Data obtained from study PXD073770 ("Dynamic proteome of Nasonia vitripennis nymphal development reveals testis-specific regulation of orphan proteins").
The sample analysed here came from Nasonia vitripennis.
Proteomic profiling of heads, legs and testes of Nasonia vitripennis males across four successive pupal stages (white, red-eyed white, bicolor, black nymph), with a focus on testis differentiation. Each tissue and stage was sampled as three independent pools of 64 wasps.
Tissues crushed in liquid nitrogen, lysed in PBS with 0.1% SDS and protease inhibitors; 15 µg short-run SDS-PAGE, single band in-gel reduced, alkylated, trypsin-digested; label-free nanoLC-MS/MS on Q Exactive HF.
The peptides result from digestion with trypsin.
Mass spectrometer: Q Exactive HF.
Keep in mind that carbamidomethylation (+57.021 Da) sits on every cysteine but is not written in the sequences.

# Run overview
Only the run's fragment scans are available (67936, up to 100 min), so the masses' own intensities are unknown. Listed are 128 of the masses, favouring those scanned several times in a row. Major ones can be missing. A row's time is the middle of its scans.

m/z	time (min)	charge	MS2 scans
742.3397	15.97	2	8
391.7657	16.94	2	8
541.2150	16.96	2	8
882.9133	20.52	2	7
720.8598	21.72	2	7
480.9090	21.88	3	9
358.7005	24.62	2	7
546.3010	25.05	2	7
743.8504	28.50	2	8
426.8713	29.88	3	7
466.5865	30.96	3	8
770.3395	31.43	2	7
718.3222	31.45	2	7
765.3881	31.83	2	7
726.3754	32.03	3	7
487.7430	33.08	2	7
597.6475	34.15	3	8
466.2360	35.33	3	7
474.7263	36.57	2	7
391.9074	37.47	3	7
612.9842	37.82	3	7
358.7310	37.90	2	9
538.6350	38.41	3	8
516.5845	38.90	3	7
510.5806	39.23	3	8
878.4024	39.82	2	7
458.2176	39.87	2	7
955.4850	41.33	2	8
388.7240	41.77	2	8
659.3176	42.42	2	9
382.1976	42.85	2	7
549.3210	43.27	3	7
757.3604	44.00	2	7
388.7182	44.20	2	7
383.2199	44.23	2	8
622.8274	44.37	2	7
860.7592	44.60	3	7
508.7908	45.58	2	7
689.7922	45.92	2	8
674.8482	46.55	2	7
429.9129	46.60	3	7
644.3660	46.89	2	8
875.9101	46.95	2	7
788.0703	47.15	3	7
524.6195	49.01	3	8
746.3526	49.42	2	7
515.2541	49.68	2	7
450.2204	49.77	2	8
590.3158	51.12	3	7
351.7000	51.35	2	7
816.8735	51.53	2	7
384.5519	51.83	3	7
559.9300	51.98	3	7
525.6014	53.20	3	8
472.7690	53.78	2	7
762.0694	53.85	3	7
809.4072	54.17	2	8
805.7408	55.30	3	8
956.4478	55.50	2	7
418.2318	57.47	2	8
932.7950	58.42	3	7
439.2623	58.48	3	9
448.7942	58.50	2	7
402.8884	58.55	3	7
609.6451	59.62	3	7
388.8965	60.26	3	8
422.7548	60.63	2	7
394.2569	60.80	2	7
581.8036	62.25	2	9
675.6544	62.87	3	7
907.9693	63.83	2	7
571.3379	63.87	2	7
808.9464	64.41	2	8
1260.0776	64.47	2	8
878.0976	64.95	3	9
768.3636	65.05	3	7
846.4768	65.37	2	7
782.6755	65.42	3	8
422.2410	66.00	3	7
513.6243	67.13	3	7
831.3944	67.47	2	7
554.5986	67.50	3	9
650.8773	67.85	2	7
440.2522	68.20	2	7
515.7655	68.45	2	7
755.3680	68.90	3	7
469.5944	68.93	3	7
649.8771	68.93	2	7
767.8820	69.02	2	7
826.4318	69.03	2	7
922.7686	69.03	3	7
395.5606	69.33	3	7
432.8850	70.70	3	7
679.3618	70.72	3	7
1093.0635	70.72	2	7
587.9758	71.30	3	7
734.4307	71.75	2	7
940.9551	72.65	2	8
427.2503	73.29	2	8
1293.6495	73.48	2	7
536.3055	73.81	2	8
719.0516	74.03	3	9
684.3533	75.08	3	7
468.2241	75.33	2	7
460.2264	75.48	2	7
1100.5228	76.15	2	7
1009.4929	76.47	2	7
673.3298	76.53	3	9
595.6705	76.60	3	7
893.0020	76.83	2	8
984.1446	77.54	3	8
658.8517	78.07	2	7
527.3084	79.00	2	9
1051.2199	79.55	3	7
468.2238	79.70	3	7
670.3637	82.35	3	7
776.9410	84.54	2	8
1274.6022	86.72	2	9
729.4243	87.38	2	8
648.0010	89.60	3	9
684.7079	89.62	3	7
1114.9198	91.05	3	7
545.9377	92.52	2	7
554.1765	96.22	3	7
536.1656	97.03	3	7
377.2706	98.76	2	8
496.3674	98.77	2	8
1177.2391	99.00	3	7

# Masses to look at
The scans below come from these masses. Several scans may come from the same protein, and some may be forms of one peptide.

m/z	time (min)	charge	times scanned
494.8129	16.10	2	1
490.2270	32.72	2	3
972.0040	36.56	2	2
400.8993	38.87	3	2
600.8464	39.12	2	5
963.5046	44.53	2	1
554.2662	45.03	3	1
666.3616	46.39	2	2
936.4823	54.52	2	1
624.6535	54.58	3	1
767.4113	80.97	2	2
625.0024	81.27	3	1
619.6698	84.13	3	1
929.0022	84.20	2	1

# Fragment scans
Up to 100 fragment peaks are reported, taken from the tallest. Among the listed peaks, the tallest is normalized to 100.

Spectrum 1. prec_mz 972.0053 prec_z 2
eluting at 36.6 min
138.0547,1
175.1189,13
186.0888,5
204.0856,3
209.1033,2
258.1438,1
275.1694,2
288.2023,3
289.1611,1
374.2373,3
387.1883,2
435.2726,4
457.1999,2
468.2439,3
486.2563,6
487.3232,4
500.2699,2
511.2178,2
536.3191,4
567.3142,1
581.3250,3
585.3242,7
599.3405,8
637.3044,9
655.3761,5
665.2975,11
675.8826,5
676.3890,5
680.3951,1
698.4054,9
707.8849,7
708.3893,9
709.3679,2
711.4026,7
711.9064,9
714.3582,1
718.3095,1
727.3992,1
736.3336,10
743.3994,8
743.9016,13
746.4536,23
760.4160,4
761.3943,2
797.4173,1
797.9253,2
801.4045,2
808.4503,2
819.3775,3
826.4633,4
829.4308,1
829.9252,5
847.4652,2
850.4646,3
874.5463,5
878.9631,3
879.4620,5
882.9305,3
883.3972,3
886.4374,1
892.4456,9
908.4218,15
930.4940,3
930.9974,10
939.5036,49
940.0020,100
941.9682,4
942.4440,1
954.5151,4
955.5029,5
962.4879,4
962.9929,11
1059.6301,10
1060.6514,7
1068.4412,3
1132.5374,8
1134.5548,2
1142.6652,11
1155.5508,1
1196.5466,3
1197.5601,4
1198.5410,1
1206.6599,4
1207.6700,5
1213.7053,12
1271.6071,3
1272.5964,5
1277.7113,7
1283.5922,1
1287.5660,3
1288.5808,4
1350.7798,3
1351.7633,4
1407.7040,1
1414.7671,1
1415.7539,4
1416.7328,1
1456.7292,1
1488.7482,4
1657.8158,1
Interpreted peaks:
y1 175.12
b2 186.09
y2 288.20
y3 435.27
b5 457.20
b6-NH3 511.22
y4 536.32
a7 637.30
b7 665.30
y12-CH4SO 2+ 675.88
y12-CH4SO 2+ iso1 676.39
y12 2+ 707.88
y12 2+ iso1 708.39
y13-CH4SO 2+ 711.40
y13-CH4SO 2+ iso1 711.91
b8 736.33
y13 2+ 743.40
y13 2+ iso1 743.90
y6 746.45
b16-NH3 2+ 819.38
y15 2+ 829.43
y15 2+ iso1 829.93
y7 874.55
y16 2+ 878.96
y16 2+ iso1 879.46
precursor-CH4SO 2+ 939.50
precursor-CH4SO 2+ iso1 940.00
precursor-H2O 2+ 962.49
precursor-NH3 2+ 962.99
y9 1059.63
b11 1068.44
y10-CH4SO 1142.67
b12 1196.55
b12 iso1 1197.56
y10 1206.66
y10 iso1 1207.67
y11-CH4SO 1213.71
y11 1277.71
y12 1414.77
y15 1657.82
Peptide: ANVGDAHAM(+15.99)GQKPITFLR picked at isotope +1 99%

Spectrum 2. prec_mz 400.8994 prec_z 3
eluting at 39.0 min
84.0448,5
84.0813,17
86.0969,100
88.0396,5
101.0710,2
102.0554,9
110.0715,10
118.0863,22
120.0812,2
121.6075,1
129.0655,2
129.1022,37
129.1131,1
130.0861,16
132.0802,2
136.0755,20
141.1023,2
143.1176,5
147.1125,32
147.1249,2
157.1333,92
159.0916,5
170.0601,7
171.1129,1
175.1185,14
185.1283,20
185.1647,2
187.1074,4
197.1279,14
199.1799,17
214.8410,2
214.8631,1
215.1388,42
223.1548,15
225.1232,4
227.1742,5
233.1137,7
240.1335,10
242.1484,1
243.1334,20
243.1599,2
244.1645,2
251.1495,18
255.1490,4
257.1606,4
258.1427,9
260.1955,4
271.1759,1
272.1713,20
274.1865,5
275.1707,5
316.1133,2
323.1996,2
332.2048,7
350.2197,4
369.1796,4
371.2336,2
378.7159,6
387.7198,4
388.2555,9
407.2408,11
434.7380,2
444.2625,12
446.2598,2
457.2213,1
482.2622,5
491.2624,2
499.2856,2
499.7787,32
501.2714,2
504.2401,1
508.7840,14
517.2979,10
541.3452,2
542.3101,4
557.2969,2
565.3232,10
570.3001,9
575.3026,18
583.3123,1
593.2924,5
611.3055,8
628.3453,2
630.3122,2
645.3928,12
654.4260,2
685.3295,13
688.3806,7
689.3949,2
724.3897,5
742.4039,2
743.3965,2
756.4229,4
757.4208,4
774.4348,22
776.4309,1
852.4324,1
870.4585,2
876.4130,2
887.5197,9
Interpreted peaks:
imm(E-H2O) 84.04
imm(K-NH3) 84.08
imm(L/I) 86.10
imm(Q) 101.07
imm(E) 102.06
y1-H2O 129.10
y1-NH3 130.09
y1 147.11
a2 157.13
b2 185.13
internal-LE-CO 215.14
internal-LE-H2O 225.12
internal-LQ 242.15
internal-LE 243.13
y2-H2O 257.16
y2-NH3 258.14
y2 275.17
y5 2+ 323.20
y6-H2O 2+ 378.72
y6 2+ 387.72
y3 388.26
y7 2+ 444.26
y4-H2O 499.29
y8-H2O 2+ 499.78
y8 2+ 508.78
y4 517.30
y9 2+ 565.32
y5 645.39
y6-H2O 756.42
y6 774.43
y7 887.52
Peptide: ALEIEKELQK 99%

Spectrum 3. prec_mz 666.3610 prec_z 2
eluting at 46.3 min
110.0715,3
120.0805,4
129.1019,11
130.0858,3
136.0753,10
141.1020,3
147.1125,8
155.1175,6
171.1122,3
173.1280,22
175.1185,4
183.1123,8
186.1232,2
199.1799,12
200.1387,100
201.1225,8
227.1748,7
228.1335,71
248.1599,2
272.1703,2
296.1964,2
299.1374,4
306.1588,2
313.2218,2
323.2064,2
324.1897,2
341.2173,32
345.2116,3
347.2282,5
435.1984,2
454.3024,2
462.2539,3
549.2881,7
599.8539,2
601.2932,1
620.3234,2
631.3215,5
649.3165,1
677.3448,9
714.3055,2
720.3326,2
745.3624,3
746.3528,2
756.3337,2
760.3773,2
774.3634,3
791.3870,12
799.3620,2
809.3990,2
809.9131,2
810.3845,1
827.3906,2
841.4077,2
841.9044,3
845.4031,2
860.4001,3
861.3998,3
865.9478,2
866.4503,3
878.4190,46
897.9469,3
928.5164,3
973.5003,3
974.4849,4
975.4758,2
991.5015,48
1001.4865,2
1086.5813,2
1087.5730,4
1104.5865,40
Interpreted peaks:
y1-H2O 129.10
y1-NH3 130.09
y1 147.11
internal-LS-CO 173.13
internal-LS-H2O 183.11
internal-II-CO 199.18
a2 200.14
internal-LS 201.12
internal-II 227.17
b2 228.13
a3 313.22
b3-H2O 323.21
b3-NH3 324.19
b3 341.22
y3 347.23
b4 454.30
y4 462.25
y5 549.29
y6 620.32
y7 677.34
y8-NH3 774.36
y8 791.39
y9-NH3 861.40
y9 878.42
y10-H2O 973.50
y10-NH3 974.48
y10 991.50
y11-H2O 1086.58
y11 1104.59
Peptide: NIILSNGASDSIK 99%

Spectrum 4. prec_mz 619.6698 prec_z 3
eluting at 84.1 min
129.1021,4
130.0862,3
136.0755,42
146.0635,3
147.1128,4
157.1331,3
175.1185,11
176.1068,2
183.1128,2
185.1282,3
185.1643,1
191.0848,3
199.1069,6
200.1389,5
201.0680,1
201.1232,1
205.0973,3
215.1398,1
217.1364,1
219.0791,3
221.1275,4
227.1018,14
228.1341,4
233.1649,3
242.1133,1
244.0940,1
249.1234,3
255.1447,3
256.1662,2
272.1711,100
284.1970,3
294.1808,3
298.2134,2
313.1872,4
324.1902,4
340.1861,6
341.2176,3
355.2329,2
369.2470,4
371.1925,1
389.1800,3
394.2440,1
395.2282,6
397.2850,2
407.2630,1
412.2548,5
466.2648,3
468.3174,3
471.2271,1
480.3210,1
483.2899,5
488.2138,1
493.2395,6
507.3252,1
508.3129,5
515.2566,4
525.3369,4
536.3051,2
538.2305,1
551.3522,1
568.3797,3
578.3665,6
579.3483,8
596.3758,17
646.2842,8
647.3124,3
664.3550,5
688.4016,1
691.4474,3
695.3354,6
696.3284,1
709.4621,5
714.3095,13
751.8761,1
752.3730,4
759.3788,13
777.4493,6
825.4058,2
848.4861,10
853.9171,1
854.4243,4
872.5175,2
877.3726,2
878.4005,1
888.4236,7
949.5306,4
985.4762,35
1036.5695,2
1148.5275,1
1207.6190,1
Interpreted peaks:
imm(Y) 136.08
internal-LA-CO 157.13
y1 175.12
internal-LA 185.13
internal-PE-CO 199.11
a2 200.14
internal-PE 227.10
b2 228.13
internal-QD 244.09
y4-H2O 2+ 249.12
y2-NH3 255.14
internal-AIA 256.17
y2 272.17
internal-VLA 284.20
internal-LAI 298.21
b3-NH3 324.19
internal-PEL 340.19
b3 341.22
internal-LAIA 369.25
y6-H2O 2+ 371.19
b4-H2O 394.24
b4-NH3 395.23
b4 412.25
internal-PELM 471.23
internal-LMQD 488.21
y8 2+ 493.24
b5-H2O 507.33
b5-NH3 508.31
y4 515.26
b5 525.34
a6 568.38
b6-H2O 578.37
b6-NH3 579.35
b6 596.38
b7-H2O 691.45
b7 709.46
internal-PELMQD 714.31
y6 759.38
b8 872.52
y7 888.42
y8 985.48
y9 1148.53
Peptide: QVLAIALYPELMQDPR 99%
Likely also present: MSATFIGNSTAIQELFK [z=3] - y1 147.11, b2 219.08, y2 294.18, y3 407.26, y4 536.31, b5 538.23, y6 777.45, y7 848.49, y8 949.53, y9 1036.57

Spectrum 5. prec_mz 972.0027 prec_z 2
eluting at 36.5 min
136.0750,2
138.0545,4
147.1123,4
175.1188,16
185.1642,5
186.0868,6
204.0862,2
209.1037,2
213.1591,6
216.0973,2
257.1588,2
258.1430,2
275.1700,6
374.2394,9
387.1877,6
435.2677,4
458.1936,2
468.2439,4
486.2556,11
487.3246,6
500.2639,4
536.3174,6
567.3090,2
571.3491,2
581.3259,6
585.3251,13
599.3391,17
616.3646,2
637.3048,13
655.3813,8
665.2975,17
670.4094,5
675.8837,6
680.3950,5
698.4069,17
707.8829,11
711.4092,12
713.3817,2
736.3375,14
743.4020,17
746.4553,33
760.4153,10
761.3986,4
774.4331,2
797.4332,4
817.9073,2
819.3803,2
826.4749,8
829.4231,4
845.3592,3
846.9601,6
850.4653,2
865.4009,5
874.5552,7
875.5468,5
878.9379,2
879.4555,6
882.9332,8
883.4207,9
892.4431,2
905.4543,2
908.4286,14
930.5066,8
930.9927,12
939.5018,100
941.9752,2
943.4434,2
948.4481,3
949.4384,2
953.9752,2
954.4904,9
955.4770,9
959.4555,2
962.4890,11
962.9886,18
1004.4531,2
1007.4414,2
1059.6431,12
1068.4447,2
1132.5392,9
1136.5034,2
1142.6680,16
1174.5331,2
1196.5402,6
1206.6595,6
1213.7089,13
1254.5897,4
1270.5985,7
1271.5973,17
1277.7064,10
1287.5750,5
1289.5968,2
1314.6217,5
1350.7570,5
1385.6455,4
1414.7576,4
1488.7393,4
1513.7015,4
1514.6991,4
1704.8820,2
Interpreted peaks:
y1 175.12
b2 186.09
a3 257.16
y3 435.27
y4 536.32
a7 637.30
b7 665.30
y12-CH4SO 2+ 675.88
y12 2+ 707.88
b8 736.34
y13 2+ 743.40
y6 746.46
b16-NH3 2+ 819.38
y15 2+ 829.42
y7 874.56
precursor-CH4SO 2+ 939.50
precursor-H2O 2+ 962.49
precursor-NH3 2+ 962.99
b11-CH4SO 1004.45
y9 1059.64
b11 1068.44
b12-CH4SO 1132.54
y10-CH4SO 1142.67
b12 1196.54
y10 1206.66
y11-CH4SO 1213.71
y11 1277.71
y12-CH4SO 1350.76
y12 1414.76
Peptide: ANVGDAHAM(+15.99)GQKPITFLR picked at isotope +1 99%

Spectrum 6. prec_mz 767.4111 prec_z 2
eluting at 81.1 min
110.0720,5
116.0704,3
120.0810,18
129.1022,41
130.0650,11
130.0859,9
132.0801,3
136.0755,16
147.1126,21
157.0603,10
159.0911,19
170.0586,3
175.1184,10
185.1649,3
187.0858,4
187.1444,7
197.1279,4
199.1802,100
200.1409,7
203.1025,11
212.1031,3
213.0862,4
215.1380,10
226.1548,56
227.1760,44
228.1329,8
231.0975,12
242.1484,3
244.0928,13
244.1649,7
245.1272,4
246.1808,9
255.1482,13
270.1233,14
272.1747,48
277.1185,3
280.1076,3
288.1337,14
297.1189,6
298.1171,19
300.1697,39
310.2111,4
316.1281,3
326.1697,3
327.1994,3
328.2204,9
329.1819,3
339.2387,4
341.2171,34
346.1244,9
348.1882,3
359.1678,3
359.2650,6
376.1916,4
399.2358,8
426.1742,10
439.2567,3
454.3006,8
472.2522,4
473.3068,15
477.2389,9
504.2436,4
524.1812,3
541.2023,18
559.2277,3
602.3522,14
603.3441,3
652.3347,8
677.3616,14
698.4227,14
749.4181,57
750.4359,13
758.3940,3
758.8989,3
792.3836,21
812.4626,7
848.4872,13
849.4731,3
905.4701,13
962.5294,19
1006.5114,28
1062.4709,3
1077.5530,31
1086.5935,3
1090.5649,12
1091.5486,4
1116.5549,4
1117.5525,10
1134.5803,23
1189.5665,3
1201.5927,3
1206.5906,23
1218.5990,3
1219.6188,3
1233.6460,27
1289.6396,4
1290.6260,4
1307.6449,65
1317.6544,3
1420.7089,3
Interpreted peaks:
imm(F) 120.08
y1-H2O 129.10
y1-NH3 130.09
y1 147.11
a2 199.18
b2 227.18
y2 246.18
b3-H2O 310.21
internal-NLV 327.20
b3 328.22
internal-TED 346.12
y3 359.27
b4-H2O 439.26
y4 473.31
internal-FENL 504.24
y5 602.35
y6 749.42
precursor-NH3 2+ 758.90
y7 848.49
y8 962.53
y9 1077.55
y10-NH3 1189.57
y10 1206.59
y11-H2O 1289.64
y11-NH3 1290.63
y11 1307.64
Peptide: ILTEDNVFENLVK 99%

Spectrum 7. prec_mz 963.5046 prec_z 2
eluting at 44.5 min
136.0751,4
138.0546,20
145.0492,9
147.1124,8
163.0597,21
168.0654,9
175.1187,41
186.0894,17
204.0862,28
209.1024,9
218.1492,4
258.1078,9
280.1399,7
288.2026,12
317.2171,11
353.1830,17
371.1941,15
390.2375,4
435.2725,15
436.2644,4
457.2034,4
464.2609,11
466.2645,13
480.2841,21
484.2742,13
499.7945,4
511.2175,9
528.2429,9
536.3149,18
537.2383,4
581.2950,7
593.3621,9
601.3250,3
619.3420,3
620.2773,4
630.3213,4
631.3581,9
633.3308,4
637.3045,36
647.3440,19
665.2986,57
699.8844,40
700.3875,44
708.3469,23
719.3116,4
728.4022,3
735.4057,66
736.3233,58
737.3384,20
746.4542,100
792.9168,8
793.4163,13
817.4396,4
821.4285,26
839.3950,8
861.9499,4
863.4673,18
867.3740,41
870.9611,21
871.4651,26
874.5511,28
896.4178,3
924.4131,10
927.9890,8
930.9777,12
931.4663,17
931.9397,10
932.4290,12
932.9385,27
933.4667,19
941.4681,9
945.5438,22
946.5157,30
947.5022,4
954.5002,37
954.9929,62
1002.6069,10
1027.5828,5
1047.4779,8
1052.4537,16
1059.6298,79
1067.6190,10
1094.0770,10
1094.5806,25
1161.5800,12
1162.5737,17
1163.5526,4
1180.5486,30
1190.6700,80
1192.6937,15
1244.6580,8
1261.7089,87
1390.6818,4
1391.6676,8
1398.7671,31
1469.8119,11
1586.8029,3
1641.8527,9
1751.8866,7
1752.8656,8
Interpreted peaks:
y1 175.12
b2 186.09
internal-AH 209.10
internal-AHA 280.14
y2 288.20
y3 435.27
b5 457.20
b6-NH3 511.22
b6 528.24
y4 536.31
y11 2+ 631.36
a7 637.30
b7 665.30
y12 2+ 699.88
y12 2+ iso1 700.39
b8-NH3 719.31
y13 2+ 735.41
y6 746.45
y14 2+ 792.92
y14 2+ iso1 793.42
y15 2+ 821.43
y16-H2O 2+ 861.95
b9 867.37
y16 2+ 870.96
y16 2+ iso1 871.47
y7 874.55
y17 2+ 927.99
precursor-H2O 2+ 954.50
precursor-NH3 2+ 954.99
y8 1002.61
b11 1052.45
y9 1059.63
b12 1180.55
y10 1190.67
y11 1261.71
b14 1390.68
y12 1398.77
y13 1469.81
y15 1641.85
b17 1751.89
Peptide: ANVGDAHAMGQKPITFLR 99%

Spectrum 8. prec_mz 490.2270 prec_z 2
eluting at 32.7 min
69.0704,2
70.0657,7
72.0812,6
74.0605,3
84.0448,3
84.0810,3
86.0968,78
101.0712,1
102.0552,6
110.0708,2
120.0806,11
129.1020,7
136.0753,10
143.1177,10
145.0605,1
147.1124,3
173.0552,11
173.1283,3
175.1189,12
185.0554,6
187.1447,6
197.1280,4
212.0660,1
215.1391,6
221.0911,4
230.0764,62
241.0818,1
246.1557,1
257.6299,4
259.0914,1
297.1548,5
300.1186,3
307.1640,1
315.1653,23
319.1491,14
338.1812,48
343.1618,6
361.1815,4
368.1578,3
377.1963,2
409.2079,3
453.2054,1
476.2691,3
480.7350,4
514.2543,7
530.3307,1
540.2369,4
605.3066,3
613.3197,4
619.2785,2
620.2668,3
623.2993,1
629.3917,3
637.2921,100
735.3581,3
Interpreted peaks:
imm(P) 70.07
imm(L/I) 86.10
imm(Y) 136.08
a2 145.06
b2 173.06
y1 175.12
b3-H2O 212.07
b3 230.08
internal-PSD 300.12
a4 315.17
y5 2+ 319.15
y2 338.18
b4 343.16
y3 453.21
y4 540.24
y5-H2O 619.28
y5-NH3 620.27
y5 637.29
Peptide: DGGIPSDYR 99%

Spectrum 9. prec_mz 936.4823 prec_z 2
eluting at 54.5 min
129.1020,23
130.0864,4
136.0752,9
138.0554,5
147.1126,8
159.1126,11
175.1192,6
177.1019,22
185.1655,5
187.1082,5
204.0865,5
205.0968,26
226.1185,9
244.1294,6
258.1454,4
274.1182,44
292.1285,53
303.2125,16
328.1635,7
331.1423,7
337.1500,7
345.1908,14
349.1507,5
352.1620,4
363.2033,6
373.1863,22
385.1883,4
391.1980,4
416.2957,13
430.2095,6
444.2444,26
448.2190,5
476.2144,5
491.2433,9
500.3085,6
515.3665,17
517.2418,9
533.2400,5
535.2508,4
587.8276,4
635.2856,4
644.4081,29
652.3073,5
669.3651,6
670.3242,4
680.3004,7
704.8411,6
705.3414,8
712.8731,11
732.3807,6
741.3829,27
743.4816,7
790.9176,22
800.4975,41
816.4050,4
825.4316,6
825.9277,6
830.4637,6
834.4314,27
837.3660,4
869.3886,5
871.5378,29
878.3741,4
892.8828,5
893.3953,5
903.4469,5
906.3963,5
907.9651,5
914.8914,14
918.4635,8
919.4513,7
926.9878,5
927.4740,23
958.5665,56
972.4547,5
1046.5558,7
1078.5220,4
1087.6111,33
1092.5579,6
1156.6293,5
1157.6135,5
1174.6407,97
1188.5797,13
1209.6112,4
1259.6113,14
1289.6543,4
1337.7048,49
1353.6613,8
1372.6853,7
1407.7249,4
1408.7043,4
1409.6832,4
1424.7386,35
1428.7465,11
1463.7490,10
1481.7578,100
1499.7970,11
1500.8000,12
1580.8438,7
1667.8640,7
Interpreted peaks:
y1-H2O 129.10
y1-NH3 130.09
imm(Y) 136.08
y1 147.11
internal-SV-CO 159.11
a2 177.10
internal-SV 187.11
b2 205.10
internal-SVG-H2O 226.12
internal-SVG 244.13
b3-H2O 274.12
b3 292.13
y2 303.21
a4 363.20
b4-H2O 373.19
b4 391.20
y3 416.30
b5-H2O 430.21
b5 448.22
y4 515.37
b6-H2O 517.24
b6 535.25
y11 2+ 587.83
y5 644.41
b7-H2O 680.30
y13 2+ 712.87
y14-H2O 2+ 732.38
y14 2+ 741.38
y6 743.48
y15 2+ 790.92
y7 800.50
y16-H2O 2+ 825.43
y16-NH3 2+ 825.93
y16 2+ 834.43
y8 871.54
y17 2+ 907.97
precursor-H2O 2+ 927.47
y9 958.57
y10 1087.61
y11-H2O 1156.63
y11-NH3 1157.61
y11 1174.64
y12 1337.70
y13 1424.74
y14-H2O 1463.75
y14 1481.76
y16 1667.86
Peptide: GFSVGSYSESAGVEVIRK 99%

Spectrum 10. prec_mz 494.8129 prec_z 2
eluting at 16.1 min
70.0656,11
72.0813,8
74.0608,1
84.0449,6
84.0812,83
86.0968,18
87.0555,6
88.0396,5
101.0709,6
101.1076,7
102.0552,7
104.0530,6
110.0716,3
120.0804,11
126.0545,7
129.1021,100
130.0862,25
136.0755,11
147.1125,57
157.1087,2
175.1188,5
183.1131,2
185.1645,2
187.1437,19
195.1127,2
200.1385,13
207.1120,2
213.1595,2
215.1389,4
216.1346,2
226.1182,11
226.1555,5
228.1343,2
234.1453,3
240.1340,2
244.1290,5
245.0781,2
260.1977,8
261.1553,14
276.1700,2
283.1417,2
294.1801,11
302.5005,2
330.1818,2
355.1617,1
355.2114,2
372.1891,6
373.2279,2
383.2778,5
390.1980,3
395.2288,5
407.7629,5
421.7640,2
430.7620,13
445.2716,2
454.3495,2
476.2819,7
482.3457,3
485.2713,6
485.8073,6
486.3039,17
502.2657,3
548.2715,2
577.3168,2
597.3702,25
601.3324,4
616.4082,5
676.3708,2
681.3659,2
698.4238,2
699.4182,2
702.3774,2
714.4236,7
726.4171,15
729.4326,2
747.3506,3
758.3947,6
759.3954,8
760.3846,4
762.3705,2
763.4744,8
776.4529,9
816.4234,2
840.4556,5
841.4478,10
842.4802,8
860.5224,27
Interpreted peaks:
imm(P) 70.07
imm(V) 72.08
imm(E-H2O) 84.04
imm(K-NH3) 84.08
imm(L/I) 86.10
a1 101.11
imm(E) 102.06
imm(F) 120.08
y1-H2O 129.10
y1-NH3 130.09
y1 147.11
b2 226.16
y2 260.20
b3-H2O 355.21
b3 373.23
b7 2+ 421.76
y7 2+ 430.76
precursor-H2O 2+ 485.81
precursor-NH3 2+ 486.30
internal-PFKE 502.27
internal-PFKEV 601.33
y5 616.41
internal-PFKEVI 714.42
b6 729.43
y6 763.47
y7 860.52
Peptide: KPFKEVIK 98%
Likely also present: RIIVDENK [z=2] - y2 261.16, b3 383.28, y3 390.20, b4 482.35, b5 597.37, b6 726.42, b7 840.46

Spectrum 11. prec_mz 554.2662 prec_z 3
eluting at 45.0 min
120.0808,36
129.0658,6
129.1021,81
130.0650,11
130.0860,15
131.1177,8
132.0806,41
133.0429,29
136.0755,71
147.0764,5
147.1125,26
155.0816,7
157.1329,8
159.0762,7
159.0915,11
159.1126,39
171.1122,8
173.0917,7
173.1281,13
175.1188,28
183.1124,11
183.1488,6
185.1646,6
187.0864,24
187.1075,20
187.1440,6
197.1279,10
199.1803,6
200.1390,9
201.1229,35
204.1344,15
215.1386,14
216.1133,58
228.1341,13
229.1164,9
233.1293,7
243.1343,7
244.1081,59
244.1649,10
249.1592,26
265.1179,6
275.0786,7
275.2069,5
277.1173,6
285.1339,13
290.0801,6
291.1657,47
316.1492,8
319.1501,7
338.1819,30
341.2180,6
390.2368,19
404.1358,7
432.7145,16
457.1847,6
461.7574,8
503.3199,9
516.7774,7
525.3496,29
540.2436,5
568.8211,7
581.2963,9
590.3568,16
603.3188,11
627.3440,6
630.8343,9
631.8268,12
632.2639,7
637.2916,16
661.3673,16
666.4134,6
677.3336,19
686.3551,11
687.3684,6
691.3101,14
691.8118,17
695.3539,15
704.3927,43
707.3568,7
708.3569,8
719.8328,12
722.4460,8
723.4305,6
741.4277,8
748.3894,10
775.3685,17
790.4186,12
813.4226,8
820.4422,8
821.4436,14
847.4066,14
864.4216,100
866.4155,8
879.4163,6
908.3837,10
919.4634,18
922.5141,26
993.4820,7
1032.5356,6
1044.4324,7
Interpreted peaks:
imm(Y) 136.08
y1 175.12
internal-GGI 228.13
a2 249.16
y5 2+ 319.15
y2 338.18
y8 2+ 432.71
y4 540.24
y5 637.29
y12 2+ 691.31
y12 2+ iso1 691.81
y8 864.42
b8 908.38
Peptide: YIMDRDGGIPSDYR picked at isotope +3 98%

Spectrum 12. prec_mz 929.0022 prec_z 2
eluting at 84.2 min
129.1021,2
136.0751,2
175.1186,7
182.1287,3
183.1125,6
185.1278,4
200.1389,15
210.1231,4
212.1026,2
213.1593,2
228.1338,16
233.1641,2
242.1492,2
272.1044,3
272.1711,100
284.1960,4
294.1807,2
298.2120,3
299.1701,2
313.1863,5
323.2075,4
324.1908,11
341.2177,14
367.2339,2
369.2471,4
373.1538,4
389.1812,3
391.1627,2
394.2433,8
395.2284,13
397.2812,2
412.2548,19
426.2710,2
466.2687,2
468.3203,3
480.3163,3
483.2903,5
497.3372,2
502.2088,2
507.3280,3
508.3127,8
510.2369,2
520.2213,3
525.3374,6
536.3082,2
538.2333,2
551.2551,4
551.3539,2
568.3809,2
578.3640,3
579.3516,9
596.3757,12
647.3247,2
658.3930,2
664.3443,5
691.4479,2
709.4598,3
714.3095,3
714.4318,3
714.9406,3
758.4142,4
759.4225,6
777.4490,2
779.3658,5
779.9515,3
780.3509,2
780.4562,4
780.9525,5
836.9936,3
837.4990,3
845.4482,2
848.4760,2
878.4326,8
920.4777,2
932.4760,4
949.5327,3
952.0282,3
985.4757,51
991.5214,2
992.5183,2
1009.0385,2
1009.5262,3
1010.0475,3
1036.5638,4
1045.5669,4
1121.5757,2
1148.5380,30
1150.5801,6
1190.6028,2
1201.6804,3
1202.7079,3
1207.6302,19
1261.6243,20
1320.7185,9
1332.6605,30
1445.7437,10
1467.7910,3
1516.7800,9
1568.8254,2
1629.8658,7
The same neutral mass as scan 4, in a different charge state and at about the same time. The peaks in common include scan 4's b4, b5, b6, b7, y1, y2, y8 and y9.
Interpreted peaks:
imm(Y) 136.08
y1 175.12
internal-LA 185.13
a2 200.14
b2-H2O 210.12
internal-VL 213.16
b2 228.13
y2 272.17
internal-VLA 284.20
internal-LAI 298.21
b3-H2O 323.21
b3-NH3 324.19
b3 341.22
internal-LAIA 369.25
b4-H2O 394.24
b4-NH3 395.23
internal-VLAI 397.28
b4 412.25
b5-H2O 507.33
b5-NH3 508.31
b5 525.34
a6 568.38
b6-H2O 578.36
b6-NH3 579.35
b6 596.38
b7-H2O 691.45
b7 709.46
internal-PELMQD 714.31
precursor-NH3 2+ 920.48
y8 985.48
y9 1148.54
y10 1261.62
y11 1332.66
y12 1445.74
y13 1516.78
y14 1629.87
Peptide: QVLAIALYPELMQDPR 99%
Likely also present: MSATFIGNSTAIQELFK [z=2] - y2 294.18, b4 391.16, y4 536.31, b5 538.23, y6 777.45, y8 949.53, y9 1036.56, y11 1207.63, y12 1320.72, y13 1467.79, y14 1568.83

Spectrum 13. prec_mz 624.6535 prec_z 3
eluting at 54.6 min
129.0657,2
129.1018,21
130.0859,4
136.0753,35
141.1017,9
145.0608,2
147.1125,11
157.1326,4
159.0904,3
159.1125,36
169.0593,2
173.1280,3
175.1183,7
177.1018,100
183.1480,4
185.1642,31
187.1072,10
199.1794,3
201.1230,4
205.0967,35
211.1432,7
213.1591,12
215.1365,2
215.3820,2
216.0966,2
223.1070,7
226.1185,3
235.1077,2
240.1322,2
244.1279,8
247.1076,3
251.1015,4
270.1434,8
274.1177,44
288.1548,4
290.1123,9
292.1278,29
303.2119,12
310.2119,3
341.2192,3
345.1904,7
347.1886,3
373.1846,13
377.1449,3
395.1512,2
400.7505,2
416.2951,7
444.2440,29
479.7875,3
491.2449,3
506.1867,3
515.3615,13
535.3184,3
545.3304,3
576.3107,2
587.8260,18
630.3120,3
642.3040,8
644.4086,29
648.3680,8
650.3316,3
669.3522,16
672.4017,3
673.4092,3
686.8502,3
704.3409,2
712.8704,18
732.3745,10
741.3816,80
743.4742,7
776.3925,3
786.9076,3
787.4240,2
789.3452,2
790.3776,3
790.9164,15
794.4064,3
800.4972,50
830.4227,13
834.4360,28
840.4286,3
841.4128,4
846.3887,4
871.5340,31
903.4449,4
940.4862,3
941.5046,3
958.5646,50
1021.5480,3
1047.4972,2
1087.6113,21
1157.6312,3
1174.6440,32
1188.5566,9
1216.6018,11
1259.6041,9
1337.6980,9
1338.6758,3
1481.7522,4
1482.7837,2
Same neutral mass as scan 9, in a different charge state and at about the same time. Recurring here: that scan's y11, y11 2+, y12, y13 2+, y14, y14 2+, y15 2+ and y16 2+.
Interpreted peaks:
internal-AG 129.07
y1-H2O 129.10
y1-NH3 130.09
imm(Y) 136.08
internal-GS 145.06
y1 147.11
internal-SV-CO 159.11
a2 177.10
internal-VI-CO 185.16
internal-SV 187.11
b2 205.10
internal-VI 213.16
internal-SAG 216.10
internal-SY-CO 223.11
internal-SVG-H2O 226.12
internal-FS 235.11
internal-SVG 244.13
internal-SY 251.10
b3-H2O 274.12
b3 292.13
y2 303.21
b4-H2O 373.18
y7 2+ 400.75
y3 416.30
y9 2+ 479.79
y4 515.36
y11 2+ 587.83
y5 644.41
y12 2+ 669.35
y13 2+ 712.87
y14-H2O 2+ 732.37
y14 2+ 741.38
y6 743.47
y15 2+ 790.92
y7 800.50
y16 2+ 834.44
y8 871.53
y9 958.56
y10 1087.61
y11 1174.64
y12 1337.70
y14 1481.75
Peptide: GFSVGSYSESAGVEVIRK 99%

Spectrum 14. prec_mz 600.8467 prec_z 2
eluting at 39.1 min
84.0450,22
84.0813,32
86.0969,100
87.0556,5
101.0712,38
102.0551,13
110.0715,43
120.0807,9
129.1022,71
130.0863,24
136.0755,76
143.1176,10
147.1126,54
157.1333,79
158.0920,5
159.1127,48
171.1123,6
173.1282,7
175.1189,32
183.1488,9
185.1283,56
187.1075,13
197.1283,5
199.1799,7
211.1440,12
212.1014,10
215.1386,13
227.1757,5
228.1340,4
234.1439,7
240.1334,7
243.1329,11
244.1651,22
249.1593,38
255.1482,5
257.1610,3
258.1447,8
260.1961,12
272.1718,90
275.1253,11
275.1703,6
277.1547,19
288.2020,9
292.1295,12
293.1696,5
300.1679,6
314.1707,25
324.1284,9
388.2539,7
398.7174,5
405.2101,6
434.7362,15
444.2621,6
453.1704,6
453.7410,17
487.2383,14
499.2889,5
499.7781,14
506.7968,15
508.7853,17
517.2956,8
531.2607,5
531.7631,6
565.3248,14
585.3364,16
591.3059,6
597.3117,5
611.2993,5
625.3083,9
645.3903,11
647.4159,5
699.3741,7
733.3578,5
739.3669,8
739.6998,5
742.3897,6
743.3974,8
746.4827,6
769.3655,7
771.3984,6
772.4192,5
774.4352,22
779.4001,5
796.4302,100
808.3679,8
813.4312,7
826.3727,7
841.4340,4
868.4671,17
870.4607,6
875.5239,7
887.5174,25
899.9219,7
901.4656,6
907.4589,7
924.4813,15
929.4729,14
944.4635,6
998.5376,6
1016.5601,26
Same neutral mass as scan 2, at another charge and at about the same time. Recurring here: that scan's y3, y4, y5, y6, y7, y7 2+, y8 2+ and y9 2+.
Interpreted peaks:
imm(E-H2O) 84.05
imm(K-NH3) 84.08
imm(L/I) 86.10
imm(Q) 101.07
imm(E) 102.06
y1-H2O 129.10
y1-NH3 130.09
y1 147.11
a2 157.13
b2 185.13
y2-H2O 257.16
y2-NH3 258.14
y2 275.17
b3 314.17
y3 388.25
y7 2+ 444.26
y4-H2O 499.29
y8-H2O 2+ 499.78
y8 2+ 508.79
y4 517.30
y9 2+ 565.32
y5 645.39
y6 774.44
b7 813.43
y7 887.52
y8 1016.56
Peptide: ALEIEKELQK 99%

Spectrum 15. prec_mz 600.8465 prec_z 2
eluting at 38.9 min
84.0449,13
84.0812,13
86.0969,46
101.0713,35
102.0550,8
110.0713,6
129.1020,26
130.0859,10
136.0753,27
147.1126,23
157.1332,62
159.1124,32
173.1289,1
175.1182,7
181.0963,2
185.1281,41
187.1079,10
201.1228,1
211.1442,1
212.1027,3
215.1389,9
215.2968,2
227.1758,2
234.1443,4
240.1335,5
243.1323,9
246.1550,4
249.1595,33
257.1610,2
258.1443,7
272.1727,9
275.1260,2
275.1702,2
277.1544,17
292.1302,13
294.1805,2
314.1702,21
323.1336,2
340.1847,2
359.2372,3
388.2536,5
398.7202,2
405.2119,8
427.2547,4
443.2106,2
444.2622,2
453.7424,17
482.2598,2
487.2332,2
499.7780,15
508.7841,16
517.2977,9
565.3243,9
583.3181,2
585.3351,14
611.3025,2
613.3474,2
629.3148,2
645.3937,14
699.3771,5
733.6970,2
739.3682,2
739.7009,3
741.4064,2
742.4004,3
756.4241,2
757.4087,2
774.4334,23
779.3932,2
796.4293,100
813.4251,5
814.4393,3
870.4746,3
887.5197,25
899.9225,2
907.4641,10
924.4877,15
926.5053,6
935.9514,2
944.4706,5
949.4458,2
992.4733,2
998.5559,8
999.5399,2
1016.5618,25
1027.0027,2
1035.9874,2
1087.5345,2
Same precursor as scan 14 and at about the same time. Shared peaks include scan 14's y4, y5, y6, y7, y7 2+, y8, y8 2+ and y9 2+.
Interpreted peaks:
imm(E-H2O) 84.04
imm(K-NH3) 84.08
imm(L/I) 86.10
imm(Q) 101.07
imm(E) 102.06
y1-H2O 129.10
y1-NH3 130.09
y1 147.11
a2 157.13
b2 185.13
internal-LE-CO 215.14
internal-LE 243.13
y2-H2O 257.16
y2-NH3 258.14
y2 275.17
b3 314.17
y3 388.25
b4 427.25
y7 2+ 444.26
y8-H2O 2+ 499.78
y8 2+ 508.78
y4 517.30
y9 2+ 565.32
y5 645.39
y6-H2O 756.42
y6-NH3 757.41
y6 774.43
b7 813.43
y7 887.52
y8-H2O 998.56
y8-NH3 999.54
y8 1016.56
Peptide: ALEIEKELQK 99%

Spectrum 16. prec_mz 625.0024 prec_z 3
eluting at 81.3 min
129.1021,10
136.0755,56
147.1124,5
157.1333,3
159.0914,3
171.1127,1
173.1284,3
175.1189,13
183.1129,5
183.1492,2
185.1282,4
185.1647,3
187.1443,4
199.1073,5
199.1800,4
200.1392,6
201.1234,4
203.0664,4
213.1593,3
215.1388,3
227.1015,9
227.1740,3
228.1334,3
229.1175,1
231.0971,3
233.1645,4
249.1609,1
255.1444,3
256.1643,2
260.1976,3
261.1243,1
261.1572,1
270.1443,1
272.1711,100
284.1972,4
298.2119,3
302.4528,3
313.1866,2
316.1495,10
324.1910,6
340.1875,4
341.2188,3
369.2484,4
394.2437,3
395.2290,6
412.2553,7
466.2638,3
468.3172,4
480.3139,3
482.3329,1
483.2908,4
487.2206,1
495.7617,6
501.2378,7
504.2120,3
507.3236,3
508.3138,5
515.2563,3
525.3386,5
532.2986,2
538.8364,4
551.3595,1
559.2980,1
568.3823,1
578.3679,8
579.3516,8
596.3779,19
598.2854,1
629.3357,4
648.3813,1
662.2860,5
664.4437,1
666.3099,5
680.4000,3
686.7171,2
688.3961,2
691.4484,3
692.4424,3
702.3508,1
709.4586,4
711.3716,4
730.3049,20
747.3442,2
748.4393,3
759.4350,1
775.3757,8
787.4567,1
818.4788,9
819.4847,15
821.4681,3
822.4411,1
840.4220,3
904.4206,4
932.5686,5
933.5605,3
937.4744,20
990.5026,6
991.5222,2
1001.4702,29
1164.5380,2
Relative to scan 12, the neutral mass is about 16.00 Da heavier. Recurring here: scan 12's b2, b3, b4, b5, b6, b7, y1 and y2. Shifted by that mass: that scan's y8 to 1001.47, y9 to 1164.54.
Interpreted peaks:
imm(Y) 136.08
internal-LA-CO 157.13
y1 175.12
internal-LA 185.13
internal-VL-CO 185.16
internal-PE-CO 199.11
a2 200.14
internal-VL 213.16
internal-PE 227.10
b2 228.13
y2-NH3 255.14
internal-AIA 256.16
internal-YP 261.12
y2 272.17
internal-VLA 284.20
internal-LAI 298.21
b3-NH3 324.19
internal-PEL 340.19
b3 341.22
internal-LAIA 369.25
b4-H2O 394.24
b4-NH3 395.23
b4 412.26
internal-PELM(+15.99) 487.22
y8 2+ 501.24
internal-LM(+15.99)QD 504.21
b5-H2O 507.32
b5-NH3 508.31
y4 515.26
b5 525.34
a6 568.38
b6-H2O 578.37
b6-NH3 579.35
b6 596.38
y5 662.29
b7-H2O 691.45
b7 709.46
internal-PELM(+15.99)QD 730.30
y6 775.38
y7-CH4SO 840.42
y7 904.42
y8-CH4SO 937.47
y8 1001.47
y9 1164.54
Peptide: QVLAIALYPELM(+15.99)QDPR 99%

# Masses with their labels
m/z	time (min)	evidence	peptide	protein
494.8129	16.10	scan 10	KPFKEVIK	alanine transaminase (A0A7M7GC84)
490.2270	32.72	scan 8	DGGIPSDYR	alanine transaminase (A0A7M7GC84)
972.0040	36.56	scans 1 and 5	ANVGDAHAM(+15.99)GQKPITFLR picked at isotope +1	alanine transaminase (A0A7M7GC84)
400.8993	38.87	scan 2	ALEIEKELQK	alanine transaminase (A0A7M7GC84)
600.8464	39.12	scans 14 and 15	ALEIEKELQK	alanine transaminase (A0A7M7GC84)
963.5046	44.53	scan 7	ANVGDAHAMGQKPITFLR	alanine transaminase (A0A7M7GC84)
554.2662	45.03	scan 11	YIMDRDGGIPSDYR picked at isotope +3	alanine transaminase (A0A7M7GC84)
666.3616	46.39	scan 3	NIILSNGASDSIK	alanine transaminase (A0A7M7GC84)
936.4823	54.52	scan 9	GFSVGSYSESAGVEVIRK	alanine transaminase (A0A7M7GC84)
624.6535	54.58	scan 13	GFSVGSYSESAGVEVIRK	alanine transaminase (A0A7M7GC84)
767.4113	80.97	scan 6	ILTEDNVFENLVK	alanine transaminase (A0A7M7GC84)
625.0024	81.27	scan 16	QVLAIALYPELM(+15.99)QDPR	alanine transaminase (A0A7M7GC84)
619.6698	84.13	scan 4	QVLAIALYPELMQDPR	alanine transaminase (A0A7M7GC84)
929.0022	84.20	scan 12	QVLAIALYPELMQDPR	alanine transaminase (A0A7M7GC84)

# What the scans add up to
- Scans 1, 2, 3, 4, 5, 6, 7, 8, 9, 10, 11, 12, 13, 14, 15 and 16: 9 peptides of alanine transaminase (A0A7M7GC84). These scans cover residues 80-92, 105-114, 118-159, 177-194 and 199-225 of its 555 residues.